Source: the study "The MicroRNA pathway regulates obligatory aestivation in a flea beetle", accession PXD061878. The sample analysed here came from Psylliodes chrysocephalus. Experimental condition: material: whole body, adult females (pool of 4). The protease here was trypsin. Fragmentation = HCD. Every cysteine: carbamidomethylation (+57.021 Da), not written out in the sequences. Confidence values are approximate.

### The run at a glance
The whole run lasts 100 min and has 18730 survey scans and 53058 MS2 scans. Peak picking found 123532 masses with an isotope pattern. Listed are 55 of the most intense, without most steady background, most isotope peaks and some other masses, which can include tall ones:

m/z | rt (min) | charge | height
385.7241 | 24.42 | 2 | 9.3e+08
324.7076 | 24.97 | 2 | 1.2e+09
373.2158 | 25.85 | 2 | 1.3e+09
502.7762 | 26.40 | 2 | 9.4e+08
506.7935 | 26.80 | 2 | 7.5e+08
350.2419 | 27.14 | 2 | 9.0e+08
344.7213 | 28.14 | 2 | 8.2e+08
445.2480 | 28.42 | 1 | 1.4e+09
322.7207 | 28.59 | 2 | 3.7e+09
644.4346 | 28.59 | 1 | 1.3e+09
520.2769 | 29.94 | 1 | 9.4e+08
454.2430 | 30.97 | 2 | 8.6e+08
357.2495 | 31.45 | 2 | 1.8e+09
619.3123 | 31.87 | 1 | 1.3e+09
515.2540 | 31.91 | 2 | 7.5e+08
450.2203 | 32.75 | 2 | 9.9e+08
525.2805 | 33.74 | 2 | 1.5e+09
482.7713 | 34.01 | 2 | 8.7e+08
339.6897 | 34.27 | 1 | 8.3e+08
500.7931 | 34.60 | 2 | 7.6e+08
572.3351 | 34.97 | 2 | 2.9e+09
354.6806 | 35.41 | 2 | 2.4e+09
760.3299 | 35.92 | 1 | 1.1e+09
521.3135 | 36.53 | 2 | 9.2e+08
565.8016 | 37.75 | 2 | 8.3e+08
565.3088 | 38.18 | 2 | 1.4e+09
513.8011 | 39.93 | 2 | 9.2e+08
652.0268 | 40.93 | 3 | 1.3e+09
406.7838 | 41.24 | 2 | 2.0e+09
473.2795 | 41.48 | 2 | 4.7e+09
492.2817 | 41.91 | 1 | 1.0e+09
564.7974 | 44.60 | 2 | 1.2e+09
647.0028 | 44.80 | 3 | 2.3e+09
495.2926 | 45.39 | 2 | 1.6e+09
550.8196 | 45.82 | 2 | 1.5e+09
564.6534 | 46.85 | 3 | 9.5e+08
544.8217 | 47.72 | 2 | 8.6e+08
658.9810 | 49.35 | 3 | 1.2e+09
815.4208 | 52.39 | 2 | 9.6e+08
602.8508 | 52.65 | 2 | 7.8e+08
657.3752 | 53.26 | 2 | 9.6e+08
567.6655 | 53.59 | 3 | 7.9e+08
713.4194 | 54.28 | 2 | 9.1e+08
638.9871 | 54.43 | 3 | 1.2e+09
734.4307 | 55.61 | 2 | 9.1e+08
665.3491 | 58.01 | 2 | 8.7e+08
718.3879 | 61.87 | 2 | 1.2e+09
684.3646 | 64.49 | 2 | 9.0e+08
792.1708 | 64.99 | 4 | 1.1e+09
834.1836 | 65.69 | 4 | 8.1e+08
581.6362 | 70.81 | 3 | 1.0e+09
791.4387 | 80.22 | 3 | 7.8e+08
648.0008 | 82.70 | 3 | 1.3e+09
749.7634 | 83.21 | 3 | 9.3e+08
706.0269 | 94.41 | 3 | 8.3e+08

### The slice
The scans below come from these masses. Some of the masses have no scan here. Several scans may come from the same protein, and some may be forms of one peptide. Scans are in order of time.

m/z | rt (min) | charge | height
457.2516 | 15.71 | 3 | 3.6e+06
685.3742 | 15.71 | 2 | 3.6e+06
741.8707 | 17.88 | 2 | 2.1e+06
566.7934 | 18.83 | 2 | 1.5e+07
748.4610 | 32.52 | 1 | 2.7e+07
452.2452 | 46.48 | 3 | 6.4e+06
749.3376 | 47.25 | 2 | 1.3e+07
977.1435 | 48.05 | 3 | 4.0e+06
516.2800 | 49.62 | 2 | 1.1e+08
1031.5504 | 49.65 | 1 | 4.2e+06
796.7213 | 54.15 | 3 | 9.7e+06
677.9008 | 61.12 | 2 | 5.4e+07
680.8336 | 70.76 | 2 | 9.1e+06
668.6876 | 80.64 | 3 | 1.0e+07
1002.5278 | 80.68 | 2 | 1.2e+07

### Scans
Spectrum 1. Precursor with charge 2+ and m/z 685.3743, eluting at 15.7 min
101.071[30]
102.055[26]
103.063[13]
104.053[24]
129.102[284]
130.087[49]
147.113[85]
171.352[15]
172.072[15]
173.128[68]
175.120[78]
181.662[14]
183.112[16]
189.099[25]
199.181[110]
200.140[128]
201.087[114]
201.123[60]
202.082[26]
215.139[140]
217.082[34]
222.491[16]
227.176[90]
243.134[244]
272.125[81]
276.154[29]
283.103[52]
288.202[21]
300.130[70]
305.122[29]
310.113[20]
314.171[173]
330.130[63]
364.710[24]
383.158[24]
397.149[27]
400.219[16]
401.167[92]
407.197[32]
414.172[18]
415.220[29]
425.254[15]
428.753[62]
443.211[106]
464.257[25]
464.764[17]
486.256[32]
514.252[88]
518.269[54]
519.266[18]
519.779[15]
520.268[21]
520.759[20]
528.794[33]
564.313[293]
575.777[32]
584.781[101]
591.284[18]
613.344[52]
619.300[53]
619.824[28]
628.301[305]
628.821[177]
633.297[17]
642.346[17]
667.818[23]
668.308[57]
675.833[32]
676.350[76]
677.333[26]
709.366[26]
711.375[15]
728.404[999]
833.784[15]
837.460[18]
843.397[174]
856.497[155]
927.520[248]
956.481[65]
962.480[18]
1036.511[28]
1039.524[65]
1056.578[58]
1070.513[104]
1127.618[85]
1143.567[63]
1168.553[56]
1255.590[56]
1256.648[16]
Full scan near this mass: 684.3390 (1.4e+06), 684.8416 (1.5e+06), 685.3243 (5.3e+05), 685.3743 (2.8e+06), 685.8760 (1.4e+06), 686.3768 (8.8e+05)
Candidates:
* IEAEAKPITNQR 99%
From: Bleomycin hydrolase (PSYICH_LOCUS9097, A0A9P0CQS6)
What each peak is: 175.120 y1; 518.269 y4; 728.404 y6; 364.710 y6++; 856.497 y7; 428.753 y7++; 1056.578 y9; 528.794 y9++; 1127.618 y10; 564.313 y10++; 1256.648 y11; 243.134 b2; 314.171 b3; 443.211 b4; 514.252 b5; 642.346 b6; 613.344 y5-H2O; 711.375 y6-NH3; 619.824 y11-H2O++; 215.139 a2; 415.220 a4; 486.256 a5; 200.140 int. AK; 201.087 int. EA; 272.125 int. AEA; 330.130 int. EAE; 400.219 int. AEAK; 401.167 int. EAEA; 101.071 immonium Q; 102.055 immonium E

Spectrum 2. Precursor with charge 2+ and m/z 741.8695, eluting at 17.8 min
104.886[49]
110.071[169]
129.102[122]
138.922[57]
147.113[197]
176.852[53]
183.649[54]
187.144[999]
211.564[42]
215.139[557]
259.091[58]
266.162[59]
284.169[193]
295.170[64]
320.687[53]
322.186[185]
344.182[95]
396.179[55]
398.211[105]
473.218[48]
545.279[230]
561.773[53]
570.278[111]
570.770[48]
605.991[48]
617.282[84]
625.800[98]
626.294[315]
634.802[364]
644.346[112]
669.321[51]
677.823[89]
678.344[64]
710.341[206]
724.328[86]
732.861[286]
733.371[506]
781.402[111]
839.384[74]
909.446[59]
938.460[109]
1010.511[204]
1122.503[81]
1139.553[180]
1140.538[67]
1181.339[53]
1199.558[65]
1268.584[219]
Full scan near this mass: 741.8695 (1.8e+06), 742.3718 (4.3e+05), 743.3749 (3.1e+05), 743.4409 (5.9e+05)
Candidates:
* TLEETQHVFNHK 99%
From: Bleomycin hydrolase (PSYICH_LOCUS9097, A0A9P0CQS6)
What each peak is: 147.113 y1; 284.169 y2; 398.211 y3; 545.279 y4; 644.346 y5; 781.402 y6; 1010.511 y8; 1139.553 y9; 570.278 y9++; 1268.584 y10; 634.802 y10++; 215.139 b2; 344.182 b3; 473.218 b4; 839.384 b7; 938.460 b8; 1199.558 b10; 129.102 y1-H2O; 561.773 y9-NH3++; 625.800 y10-H2O++; 626.294 y10-NH3++; 187.144 a2; 732.861 precursor-H2O++; 259.091 int. EE; 110.071 immonium H

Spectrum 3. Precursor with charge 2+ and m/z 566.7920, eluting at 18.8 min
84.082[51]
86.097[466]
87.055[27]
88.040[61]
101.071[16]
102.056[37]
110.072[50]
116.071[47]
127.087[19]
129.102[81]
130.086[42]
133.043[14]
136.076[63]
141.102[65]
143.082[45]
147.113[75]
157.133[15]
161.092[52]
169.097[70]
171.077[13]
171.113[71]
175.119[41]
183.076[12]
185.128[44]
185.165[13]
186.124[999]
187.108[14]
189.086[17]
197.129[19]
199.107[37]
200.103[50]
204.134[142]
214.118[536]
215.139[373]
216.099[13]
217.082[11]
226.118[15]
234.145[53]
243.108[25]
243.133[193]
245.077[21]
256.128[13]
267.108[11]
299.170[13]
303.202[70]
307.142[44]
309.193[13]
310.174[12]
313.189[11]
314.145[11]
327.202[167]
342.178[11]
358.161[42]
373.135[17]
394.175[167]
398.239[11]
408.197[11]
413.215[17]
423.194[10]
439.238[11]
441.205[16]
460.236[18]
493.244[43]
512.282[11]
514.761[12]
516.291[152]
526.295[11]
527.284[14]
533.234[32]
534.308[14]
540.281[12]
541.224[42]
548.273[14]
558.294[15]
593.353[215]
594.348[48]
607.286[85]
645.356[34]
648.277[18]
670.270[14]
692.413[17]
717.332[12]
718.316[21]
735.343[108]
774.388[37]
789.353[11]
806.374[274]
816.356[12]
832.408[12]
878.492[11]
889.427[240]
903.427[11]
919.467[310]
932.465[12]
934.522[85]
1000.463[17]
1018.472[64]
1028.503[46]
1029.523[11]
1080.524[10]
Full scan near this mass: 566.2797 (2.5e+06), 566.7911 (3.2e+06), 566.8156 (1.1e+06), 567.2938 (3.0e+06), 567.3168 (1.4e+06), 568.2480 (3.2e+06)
Candidates:
* NVLAQNVCSK 99%
From: Bleomycin hydrolase (PSYICH_LOCUS9097, A0A9P0CQS6)
What each peak is: 147.113 y1; 234.145 y2; 394.175 y3; 493.244 y4; 607.286 y5; 735.343 y6; 806.374 y7; 919.467 y8; 460.236 y8++; 214.118 b2; 327.202 b3; 398.239 b4; 526.295 b5; 129.102 y1-H2O; 130.086 y1-NH3; 717.332 y6-H2O; 718.316 y6-NH3; 789.353 y7-NH3; 309.193 b3-H2O; 310.174 b3-NH3; 87.055 a1; 186.124 a2; 157.133 int. LA-CO; 185.128 int. LA; 200.103 int. AQ; 243.108 int. QN; 313.189 int. LAQ; 314.145 int. AQN; 342.178 int. QNV; 413.215 int. AQNV; 84.082 immonium K-NH3; 86.097 immonium L/I; 101.071 immonium Q; 133.043 immonium C(cam)
Looks chimeric with: TPGANVPHALR/2 at m/z 566.82, with 175.119 y1; 199.107 b2; 256.128 b3; 441.205 b5; 540.281 b6; 593.353 y5; 774.388 b8; 934.522 y9

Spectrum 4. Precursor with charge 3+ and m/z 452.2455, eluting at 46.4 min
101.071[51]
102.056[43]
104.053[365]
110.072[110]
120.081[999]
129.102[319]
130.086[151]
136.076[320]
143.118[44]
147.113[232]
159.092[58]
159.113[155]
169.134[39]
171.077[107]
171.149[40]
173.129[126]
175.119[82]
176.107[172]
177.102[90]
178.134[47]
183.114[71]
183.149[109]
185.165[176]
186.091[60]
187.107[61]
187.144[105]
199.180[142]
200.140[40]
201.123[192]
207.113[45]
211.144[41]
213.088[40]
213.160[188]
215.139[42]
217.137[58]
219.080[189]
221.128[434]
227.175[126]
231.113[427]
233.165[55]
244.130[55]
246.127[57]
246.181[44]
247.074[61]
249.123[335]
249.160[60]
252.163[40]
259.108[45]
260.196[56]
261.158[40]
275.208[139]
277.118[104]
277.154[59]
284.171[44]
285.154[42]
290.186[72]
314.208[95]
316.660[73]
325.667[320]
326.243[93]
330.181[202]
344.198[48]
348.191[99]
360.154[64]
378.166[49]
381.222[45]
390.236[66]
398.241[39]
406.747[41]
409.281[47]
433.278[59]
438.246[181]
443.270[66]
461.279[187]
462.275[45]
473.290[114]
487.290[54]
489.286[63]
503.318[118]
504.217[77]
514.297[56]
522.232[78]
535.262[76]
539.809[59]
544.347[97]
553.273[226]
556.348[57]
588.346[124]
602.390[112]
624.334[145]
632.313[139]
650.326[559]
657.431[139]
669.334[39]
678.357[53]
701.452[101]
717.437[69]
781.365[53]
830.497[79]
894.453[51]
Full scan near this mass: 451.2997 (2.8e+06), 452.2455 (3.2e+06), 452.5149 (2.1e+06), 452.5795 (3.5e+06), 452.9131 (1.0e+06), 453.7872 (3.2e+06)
Candidates:
* EFTFEVVIDKK 99%
From: Bleomycin hydrolase (PSYICH_LOCUS9097, A0A9P0CQS6)
What each peak is: 147.113 y1; 275.208 y2; 390.236 y3; 503.318 y4; 252.163 y4++; 602.390 y5; 701.452 y6; 830.497 y7; 489.286 y8++; 539.809 y9++; 277.118 b2; 378.166 b3; 129.102 y1-H2O; 130.086 y1-NH3; 187.107 y3-NH3++; 406.747 y7-H2O++; 259.108 b2-H2O; 360.154 b3-H2O; 102.056 a1; 249.123 a2; 120.081 immonium F

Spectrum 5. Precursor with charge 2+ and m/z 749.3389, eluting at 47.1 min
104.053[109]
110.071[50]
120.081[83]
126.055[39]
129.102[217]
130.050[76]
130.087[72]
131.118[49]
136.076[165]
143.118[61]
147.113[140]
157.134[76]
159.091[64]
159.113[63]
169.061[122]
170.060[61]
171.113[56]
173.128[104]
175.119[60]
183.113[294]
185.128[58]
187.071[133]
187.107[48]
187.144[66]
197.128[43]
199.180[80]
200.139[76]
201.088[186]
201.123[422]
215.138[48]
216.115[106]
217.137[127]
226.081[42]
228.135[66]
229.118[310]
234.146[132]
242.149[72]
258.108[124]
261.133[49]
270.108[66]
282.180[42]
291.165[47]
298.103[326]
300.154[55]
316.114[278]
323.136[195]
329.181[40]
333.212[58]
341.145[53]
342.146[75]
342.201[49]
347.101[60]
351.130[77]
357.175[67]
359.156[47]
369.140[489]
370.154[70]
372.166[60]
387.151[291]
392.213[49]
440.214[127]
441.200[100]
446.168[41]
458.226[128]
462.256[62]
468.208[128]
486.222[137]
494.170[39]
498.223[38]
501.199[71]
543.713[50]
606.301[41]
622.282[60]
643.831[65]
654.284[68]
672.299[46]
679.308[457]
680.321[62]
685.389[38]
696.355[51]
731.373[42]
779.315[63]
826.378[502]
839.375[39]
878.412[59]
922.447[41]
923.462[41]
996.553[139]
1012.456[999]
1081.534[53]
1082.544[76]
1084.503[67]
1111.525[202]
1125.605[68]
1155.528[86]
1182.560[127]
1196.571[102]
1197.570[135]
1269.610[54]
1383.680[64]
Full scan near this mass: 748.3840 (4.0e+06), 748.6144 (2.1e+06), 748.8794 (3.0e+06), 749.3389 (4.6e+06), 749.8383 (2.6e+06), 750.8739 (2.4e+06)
Candidates:
* EGEAVWFGCEVSK 99%
From: Bleomycin hydrolase (PSYICH_LOCUS9097, A0A9P0CQS6)
What each peak is: 147.113 y1; 234.146 y2; 333.212 y3; 462.256 y4; 622.282 y5; 679.308 y6; 826.378 y7; 1012.456 y8; 1111.525 y9; 1182.560 y10; 187.071 b2; 316.114 b3; 387.151 b4; 486.222 b5; 672.299 b6; 129.102 y1-H2O; 130.087 y1-NH3; 498.223 y8-NH3++; 169.061 b2-H2O; 298.103 b3-H2O; 369.140 b4-H2O; 468.208 b5-H2O; 654.284 b6-H2O; 359.156 a4; 458.226 a5; 143.118 int. AV-CO; 159.113 int. VS-CO; 171.113 int. AV; 187.107 int. VS; 201.088 int. EA; 258.108 int. GEA; 300.154 int. EAV; 347.101 int. GCE; 357.175 int. GEAV; 446.168 int. GCEV; 494.170 int. FGCE; 120.081 immonium F; 159.091 immonium W
Looks chimeric with: VEIADCLSVAYEK/2 at m/z 748.87, with 229.118 b2; 342.201 b3; 696.355 y6; 1084.503 y9; 1155.528 y10

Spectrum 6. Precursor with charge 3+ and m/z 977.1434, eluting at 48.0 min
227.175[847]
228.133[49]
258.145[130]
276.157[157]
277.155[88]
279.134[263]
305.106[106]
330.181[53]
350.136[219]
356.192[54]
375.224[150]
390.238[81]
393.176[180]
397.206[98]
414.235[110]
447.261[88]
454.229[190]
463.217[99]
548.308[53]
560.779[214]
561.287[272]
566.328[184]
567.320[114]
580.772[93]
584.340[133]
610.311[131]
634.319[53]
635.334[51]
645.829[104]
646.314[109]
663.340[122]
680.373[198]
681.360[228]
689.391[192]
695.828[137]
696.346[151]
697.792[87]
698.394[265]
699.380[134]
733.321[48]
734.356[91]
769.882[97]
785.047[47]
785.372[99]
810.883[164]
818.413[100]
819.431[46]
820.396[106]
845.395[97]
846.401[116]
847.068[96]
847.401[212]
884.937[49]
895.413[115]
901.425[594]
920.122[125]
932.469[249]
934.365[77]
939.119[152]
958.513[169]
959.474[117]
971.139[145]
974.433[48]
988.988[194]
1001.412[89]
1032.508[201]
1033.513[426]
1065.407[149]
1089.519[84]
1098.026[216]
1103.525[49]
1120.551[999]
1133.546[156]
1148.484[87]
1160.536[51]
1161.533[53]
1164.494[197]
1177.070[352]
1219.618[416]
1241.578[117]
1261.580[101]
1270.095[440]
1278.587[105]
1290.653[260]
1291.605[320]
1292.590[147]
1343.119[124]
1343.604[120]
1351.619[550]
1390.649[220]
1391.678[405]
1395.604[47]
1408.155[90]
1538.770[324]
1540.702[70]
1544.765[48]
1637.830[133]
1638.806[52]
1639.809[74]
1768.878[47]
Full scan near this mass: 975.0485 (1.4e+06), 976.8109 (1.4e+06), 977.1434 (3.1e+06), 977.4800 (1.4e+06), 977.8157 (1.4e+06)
Candidates:
* LLYGESAMSHAMVFTAVSTNEKGEVEK isolated at M+1 99%
From: Bleomycin hydrolase (PSYICH_LOCUS9097, A0A9P0CQS6)
What each peak is: 276.157 y2; 375.224 y3; 561.287 y5; 689.391 y6; 818.413 y7; 932.469 y8; 1033.513 y9; 1120.551 y10; 560.779 y10++; 1219.618 y11; 610.311 y11++; 1290.653 y12; 645.829 y12++; 1391.678 y13; 696.346 y13++; 1538.770 y14; 769.882 y14++; 1637.830 y15; 819.431 y15++; 1768.878 y16; 884.937 y16++; 988.988 y18++; 1032.508 y19++; 1098.026 y20++; 1133.546 y21++; 1177.070 y22++; 1241.578 y23++; 1270.095 y24++; 847.068 y24+++; 1351.619 y25++; 901.425 y25+++; 1408.155 y26++; 939.119 y26+++; 227.175 b2; 390.238 b3; 447.261 b4; 663.340 b6; 1089.519 b10; 1160.536 b11; 580.772 b11++; 1390.649 b13; 695.828 b13++; 258.145 y2-H2O; 1103.525 y10-NH3; 1261.580 y24-NH3++; 1343.119 y25-NH3++; 847.401 b8-H2O; 810.883 b15-H2O++; 846.401 b16-H2O++; 971.139 precursor-NH3+++; 277.155 int. LY; 350.136 int. YGE; 414.235 int. KGEV; 463.217 int. LYGE; 1161.533 b11 M+1

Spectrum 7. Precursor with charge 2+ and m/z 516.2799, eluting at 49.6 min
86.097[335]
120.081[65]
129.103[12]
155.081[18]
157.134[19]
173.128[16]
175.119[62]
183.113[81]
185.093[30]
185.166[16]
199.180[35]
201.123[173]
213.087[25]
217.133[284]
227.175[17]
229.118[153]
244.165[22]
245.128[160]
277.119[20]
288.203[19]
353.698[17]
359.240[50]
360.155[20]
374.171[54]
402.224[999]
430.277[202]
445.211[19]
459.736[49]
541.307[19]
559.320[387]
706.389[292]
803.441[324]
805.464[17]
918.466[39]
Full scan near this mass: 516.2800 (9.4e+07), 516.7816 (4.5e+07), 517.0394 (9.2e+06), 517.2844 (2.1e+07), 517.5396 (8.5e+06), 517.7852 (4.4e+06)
Candidates:
* IDPFEAALR 99%
From: Bleomycin hydrolase (PSYICH_LOCUS9097, A0A9P0CQS6)
What each peak is: 175.119 y1; 288.203 y2; 359.240 y3; 430.277 y4; 559.320 y5; 706.389 y6; 353.698 y6++; 803.441 y7; 402.224 y7++; 918.466 y8; 459.736 y8++; 229.118 b2; 541.307 y5-H2O; 201.123 a2; 185.093 int. DP-CO; 213.087 int. DP; 217.133 int. PF-CO; 245.128 int. PF; 277.119 int. FE; 360.155 int. DPF; 374.171 int. PFE; 445.211 int. PFEA; 86.097 immonium L/I; 120.081 immonium F

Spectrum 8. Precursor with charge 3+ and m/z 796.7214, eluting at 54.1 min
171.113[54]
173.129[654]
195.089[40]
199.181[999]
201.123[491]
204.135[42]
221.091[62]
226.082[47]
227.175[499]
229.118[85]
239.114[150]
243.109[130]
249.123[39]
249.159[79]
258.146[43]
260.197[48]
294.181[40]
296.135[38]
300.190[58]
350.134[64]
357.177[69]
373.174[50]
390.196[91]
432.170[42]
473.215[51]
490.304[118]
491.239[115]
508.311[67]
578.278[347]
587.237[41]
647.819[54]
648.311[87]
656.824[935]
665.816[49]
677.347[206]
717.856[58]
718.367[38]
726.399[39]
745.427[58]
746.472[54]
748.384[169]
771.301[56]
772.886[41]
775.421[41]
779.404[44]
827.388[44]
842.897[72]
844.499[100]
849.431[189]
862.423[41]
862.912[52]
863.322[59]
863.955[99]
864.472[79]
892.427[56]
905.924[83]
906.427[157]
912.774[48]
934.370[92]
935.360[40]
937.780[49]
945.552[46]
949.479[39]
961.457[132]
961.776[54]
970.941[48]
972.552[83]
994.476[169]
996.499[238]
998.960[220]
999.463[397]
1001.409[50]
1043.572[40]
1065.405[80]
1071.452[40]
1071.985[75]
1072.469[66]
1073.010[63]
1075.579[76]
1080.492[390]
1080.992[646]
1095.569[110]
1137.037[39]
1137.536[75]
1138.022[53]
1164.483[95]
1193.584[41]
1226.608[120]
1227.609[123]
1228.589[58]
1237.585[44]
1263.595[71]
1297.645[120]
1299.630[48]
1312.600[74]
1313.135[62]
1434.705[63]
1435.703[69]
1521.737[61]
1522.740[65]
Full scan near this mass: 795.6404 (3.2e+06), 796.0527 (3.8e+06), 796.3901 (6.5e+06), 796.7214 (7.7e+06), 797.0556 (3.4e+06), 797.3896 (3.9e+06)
Candidates:
* LLYGESAMSHAMVFTAVSTNEK isolated at M+2 99%
From: Bleomycin hydrolase (PSYICH_LOCUS9097, A0A9P0CQS6)
What each peak is: 390.196 y3; 578.278 y5; 677.347 y6; 748.384 y7; 849.431 y8; 996.499 y9; 1095.569 y10; 1226.608 y11; 1297.645 y12; 1434.705 y13; 717.856 y13++; 1521.737 y14; 905.924 y17++; 1080.492 y20++; 1137.037 y21++; 227.175 b2; 258.146 y2-H2O; 373.174 y3-NH3; 1071.985 y20-NH3++; 199.181 a2; 296.135 int. SHA; 350.134 int. YGE; 432.170 int. STNE; 906.427 y17++ M+1; 1080.992 y20++ M+1; 1137.536 y21++ M+1; 1227.609 y11 M+1; 1435.703 y13 M+1; 1522.740 y14 M+1

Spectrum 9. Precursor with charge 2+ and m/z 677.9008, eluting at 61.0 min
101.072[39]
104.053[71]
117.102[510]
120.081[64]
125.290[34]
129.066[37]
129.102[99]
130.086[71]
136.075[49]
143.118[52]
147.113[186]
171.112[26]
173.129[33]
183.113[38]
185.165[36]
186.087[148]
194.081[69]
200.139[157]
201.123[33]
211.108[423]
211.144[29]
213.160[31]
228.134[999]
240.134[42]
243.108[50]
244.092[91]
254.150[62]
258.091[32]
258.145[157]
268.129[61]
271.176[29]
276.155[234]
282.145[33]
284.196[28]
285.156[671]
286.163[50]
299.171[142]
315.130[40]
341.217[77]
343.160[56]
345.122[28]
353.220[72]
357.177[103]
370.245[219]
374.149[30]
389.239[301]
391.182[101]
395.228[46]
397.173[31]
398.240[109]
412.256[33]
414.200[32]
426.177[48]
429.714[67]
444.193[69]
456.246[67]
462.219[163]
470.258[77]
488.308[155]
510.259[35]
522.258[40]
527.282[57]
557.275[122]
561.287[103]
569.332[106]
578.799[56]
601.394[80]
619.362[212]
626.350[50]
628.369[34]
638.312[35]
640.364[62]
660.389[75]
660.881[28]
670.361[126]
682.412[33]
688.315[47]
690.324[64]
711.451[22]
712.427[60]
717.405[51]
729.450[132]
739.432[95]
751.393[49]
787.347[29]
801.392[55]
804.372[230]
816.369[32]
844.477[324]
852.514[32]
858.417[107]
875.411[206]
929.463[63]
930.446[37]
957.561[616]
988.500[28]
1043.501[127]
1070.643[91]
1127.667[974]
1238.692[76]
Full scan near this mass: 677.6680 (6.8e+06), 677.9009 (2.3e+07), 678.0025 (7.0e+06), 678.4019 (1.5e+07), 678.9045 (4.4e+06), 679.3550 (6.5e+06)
Candidates:
* VQGILDQLVLEK 99%
From: Bleomycin hydrolase (PSYICH_LOCUS9097, A0A9P0CQS6)
What each peak is: 147.113 y1; 276.155 y2; 389.239 y3; 488.308 y4; 601.394 y5; 729.450 y6; 844.477 y7; 957.561 y8; 1070.643 y9; 1127.667 y10; 628.369 y11++; 228.134 b2; 285.156 b3; 398.240 b4; 626.350 b6; 129.102 y1-H2O; 130.086 y1-NH3; 258.145 y2-H2O; 712.427 y6-NH3; 1238.692 y11-NH3; 619.362 y11-H2O++; 211.108 b2-NH3; 268.129 b3-NH3; 200.139 a2; 370.245 a4; 143.118 int. GI-CO; 171.112 int. GI; 185.165 int. LV-CO; 186.087 int. QG; 213.160 int. LV; 244.092 int. DQ; 284.196 int. GIL; 299.171 int. QGI; 341.217 int. QLV; 357.177 int. LDQ; 412.256 int. QGIL; 456.246 int. DQLV; 470.258 int. ILDQ; 101.072 immonium Q

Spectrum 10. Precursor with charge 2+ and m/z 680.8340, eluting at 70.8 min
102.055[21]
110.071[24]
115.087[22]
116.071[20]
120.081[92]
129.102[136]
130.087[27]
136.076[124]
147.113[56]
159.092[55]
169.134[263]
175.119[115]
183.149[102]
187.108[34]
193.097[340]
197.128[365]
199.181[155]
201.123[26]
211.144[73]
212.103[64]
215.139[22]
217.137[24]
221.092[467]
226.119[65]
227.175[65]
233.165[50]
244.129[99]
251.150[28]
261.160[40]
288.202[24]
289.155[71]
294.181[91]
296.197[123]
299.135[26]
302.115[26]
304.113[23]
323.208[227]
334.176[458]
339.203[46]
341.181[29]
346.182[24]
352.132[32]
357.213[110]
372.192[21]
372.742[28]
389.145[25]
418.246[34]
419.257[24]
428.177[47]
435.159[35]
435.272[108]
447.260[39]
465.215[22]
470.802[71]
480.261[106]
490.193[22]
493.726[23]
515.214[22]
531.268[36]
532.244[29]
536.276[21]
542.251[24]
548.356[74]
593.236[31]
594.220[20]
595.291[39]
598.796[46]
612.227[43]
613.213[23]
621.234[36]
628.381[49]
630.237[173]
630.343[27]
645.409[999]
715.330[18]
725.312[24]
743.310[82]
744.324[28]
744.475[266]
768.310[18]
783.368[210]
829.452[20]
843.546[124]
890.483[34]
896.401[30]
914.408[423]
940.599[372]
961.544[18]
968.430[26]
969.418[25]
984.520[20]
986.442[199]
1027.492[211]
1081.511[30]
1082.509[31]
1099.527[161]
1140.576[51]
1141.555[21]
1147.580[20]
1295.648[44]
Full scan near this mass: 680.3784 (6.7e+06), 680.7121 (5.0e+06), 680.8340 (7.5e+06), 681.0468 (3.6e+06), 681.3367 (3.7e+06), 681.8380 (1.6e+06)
Candidates:
* GYLIMTSDWFK 99%
From: Bleomycin hydrolase (PSYICH_LOCUS9097, A0A9P0CQS6)
What each peak is: 147.113 y1; 294.181 y2; 480.261 y3; 595.291 y4; 783.368 y6; 914.408 y7; 1027.492 y8; 1140.576 y9; 221.092 b2; 334.176 b3; 447.260 b4; 129.102 y1-H2O; 130.087 y1-NH3; 896.401 y7-H2O; 193.097 a2; 304.113 int. TSD; 346.182 int. IMT; 389.145 int. SDW; 490.193 int. TSDW; 120.081 immonium F; 136.076 immonium Y; 159.092 immonium W

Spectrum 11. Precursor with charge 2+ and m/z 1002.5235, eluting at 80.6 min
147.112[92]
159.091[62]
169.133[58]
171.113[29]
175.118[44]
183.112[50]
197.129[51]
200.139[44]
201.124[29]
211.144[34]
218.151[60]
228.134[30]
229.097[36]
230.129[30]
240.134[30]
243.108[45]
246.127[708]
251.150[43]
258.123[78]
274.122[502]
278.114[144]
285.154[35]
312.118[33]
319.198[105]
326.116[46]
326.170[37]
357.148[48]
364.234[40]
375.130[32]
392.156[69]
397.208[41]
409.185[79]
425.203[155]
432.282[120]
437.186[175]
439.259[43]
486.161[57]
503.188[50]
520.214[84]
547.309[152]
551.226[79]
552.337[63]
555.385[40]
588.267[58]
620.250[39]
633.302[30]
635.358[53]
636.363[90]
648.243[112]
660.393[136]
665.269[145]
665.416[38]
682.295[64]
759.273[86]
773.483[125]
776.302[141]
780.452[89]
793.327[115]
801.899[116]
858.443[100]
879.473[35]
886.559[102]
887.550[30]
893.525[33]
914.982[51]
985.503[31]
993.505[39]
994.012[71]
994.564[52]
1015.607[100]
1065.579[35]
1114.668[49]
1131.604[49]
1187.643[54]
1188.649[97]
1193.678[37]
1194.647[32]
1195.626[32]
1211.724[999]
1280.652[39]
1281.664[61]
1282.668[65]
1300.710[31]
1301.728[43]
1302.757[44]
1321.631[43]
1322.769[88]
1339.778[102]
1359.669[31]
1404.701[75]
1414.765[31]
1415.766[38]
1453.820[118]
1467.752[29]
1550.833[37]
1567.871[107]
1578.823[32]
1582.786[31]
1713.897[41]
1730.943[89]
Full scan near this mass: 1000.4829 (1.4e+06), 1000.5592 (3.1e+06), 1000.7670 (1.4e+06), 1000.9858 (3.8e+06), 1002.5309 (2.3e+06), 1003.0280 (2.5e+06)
Candidates:
* CIYNNQPVELLLDLTAK 99%
From: Bleomycin hydrolase (PSYICH_LOCUS9097, A0A9P0CQS6)
What each peak is: 147.112 y1; 218.151 y2; 319.198 y3; 432.282 y4; 547.309 y5; 660.393 y6; 773.483 y7; 886.559 y8; 1015.607 y9; 1114.668 y10; 1211.724 y11; 1339.778 y12; 1453.820 y13; 1567.871 y14; 1730.943 y15; 274.122 b2; 437.186 b3; 551.226 b4; 665.269 b5; 793.327 b6; 200.139 y2-H2O; 201.124 y2-NH3; 1322.769 y12-NH3; 1550.833 y14-NH3; 1713.897 y15-NH3; 648.243 b5-NH3; 776.302 b6-NH3; 246.127 a2; 409.185 a3; 994.012 precursor-NH3++; 169.133 int. PV-CO; 197.129 int. PV; 243.108 int. NQ; 278.114 int. YN; 326.170 int. PVE; 392.156 int. YNN; 520.214 int. YNNQ; 552.337 int. PVELL

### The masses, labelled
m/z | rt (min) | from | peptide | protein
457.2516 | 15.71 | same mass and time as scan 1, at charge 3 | IEAEAKPITNQR | Bleomycin hydrolase (A0A9P0CQS6)
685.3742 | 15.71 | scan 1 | IEAEAKPITNQR | Bleomycin hydrolase (A0A9P0CQS6)
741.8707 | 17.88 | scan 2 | TLEETQHVFNHK | Bleomycin hydrolase (A0A9P0CQS6)
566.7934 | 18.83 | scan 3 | NVLAQNVCSK | Bleomycin hydrolase (A0A9P0CQS6)
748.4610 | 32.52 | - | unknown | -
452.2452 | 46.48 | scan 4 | EFTFEVVIDKK | Bleomycin hydrolase (A0A9P0CQS6)
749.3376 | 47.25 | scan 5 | EGEAVWFGCEVSK | Bleomycin hydrolase (A0A9P0CQS6)
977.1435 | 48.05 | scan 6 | LLYGESAMSHAMVFTAVSTNEKGEVEK isolated at M+1 | Bleomycin hydrolase (A0A9P0CQS6)
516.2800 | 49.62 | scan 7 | IDPFEAALR | Bleomycin hydrolase (A0A9P0CQS6)
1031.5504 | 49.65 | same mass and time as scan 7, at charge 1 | IDPFEAALR | Bleomycin hydrolase (A0A9P0CQS6)
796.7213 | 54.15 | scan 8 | LLYGESAMSHAMVFTAVSTNEK isolated at M+2 | Bleomycin hydrolase (A0A9P0CQS6)
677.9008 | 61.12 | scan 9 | VQGILDQLVLEK | Bleomycin hydrolase (A0A9P0CQS6)
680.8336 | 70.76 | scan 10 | GYLIMTSDWFK | Bleomycin hydrolase (A0A9P0CQS6)
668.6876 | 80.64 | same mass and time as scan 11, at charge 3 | CIYNNQPVELLLDLTAK | Bleomycin hydrolase (A0A9P0CQS6)
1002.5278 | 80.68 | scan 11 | CIYNNQPVELLLDLTAK | Bleomycin hydrolase (A0A9P0CQS6)

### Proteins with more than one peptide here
- Scans 1, 2, 3, 4, 5, 6, 7, 8, 9, 10 and 11: 11 peptides of Bleomycin hydrolase (PSYICH_LOCUS9097, A0A9P0CQS6). These scans cover residues 7-18, 29-47, 50-73, 303-319, 323-335, 369-395 and 410-431 of its 459 residues.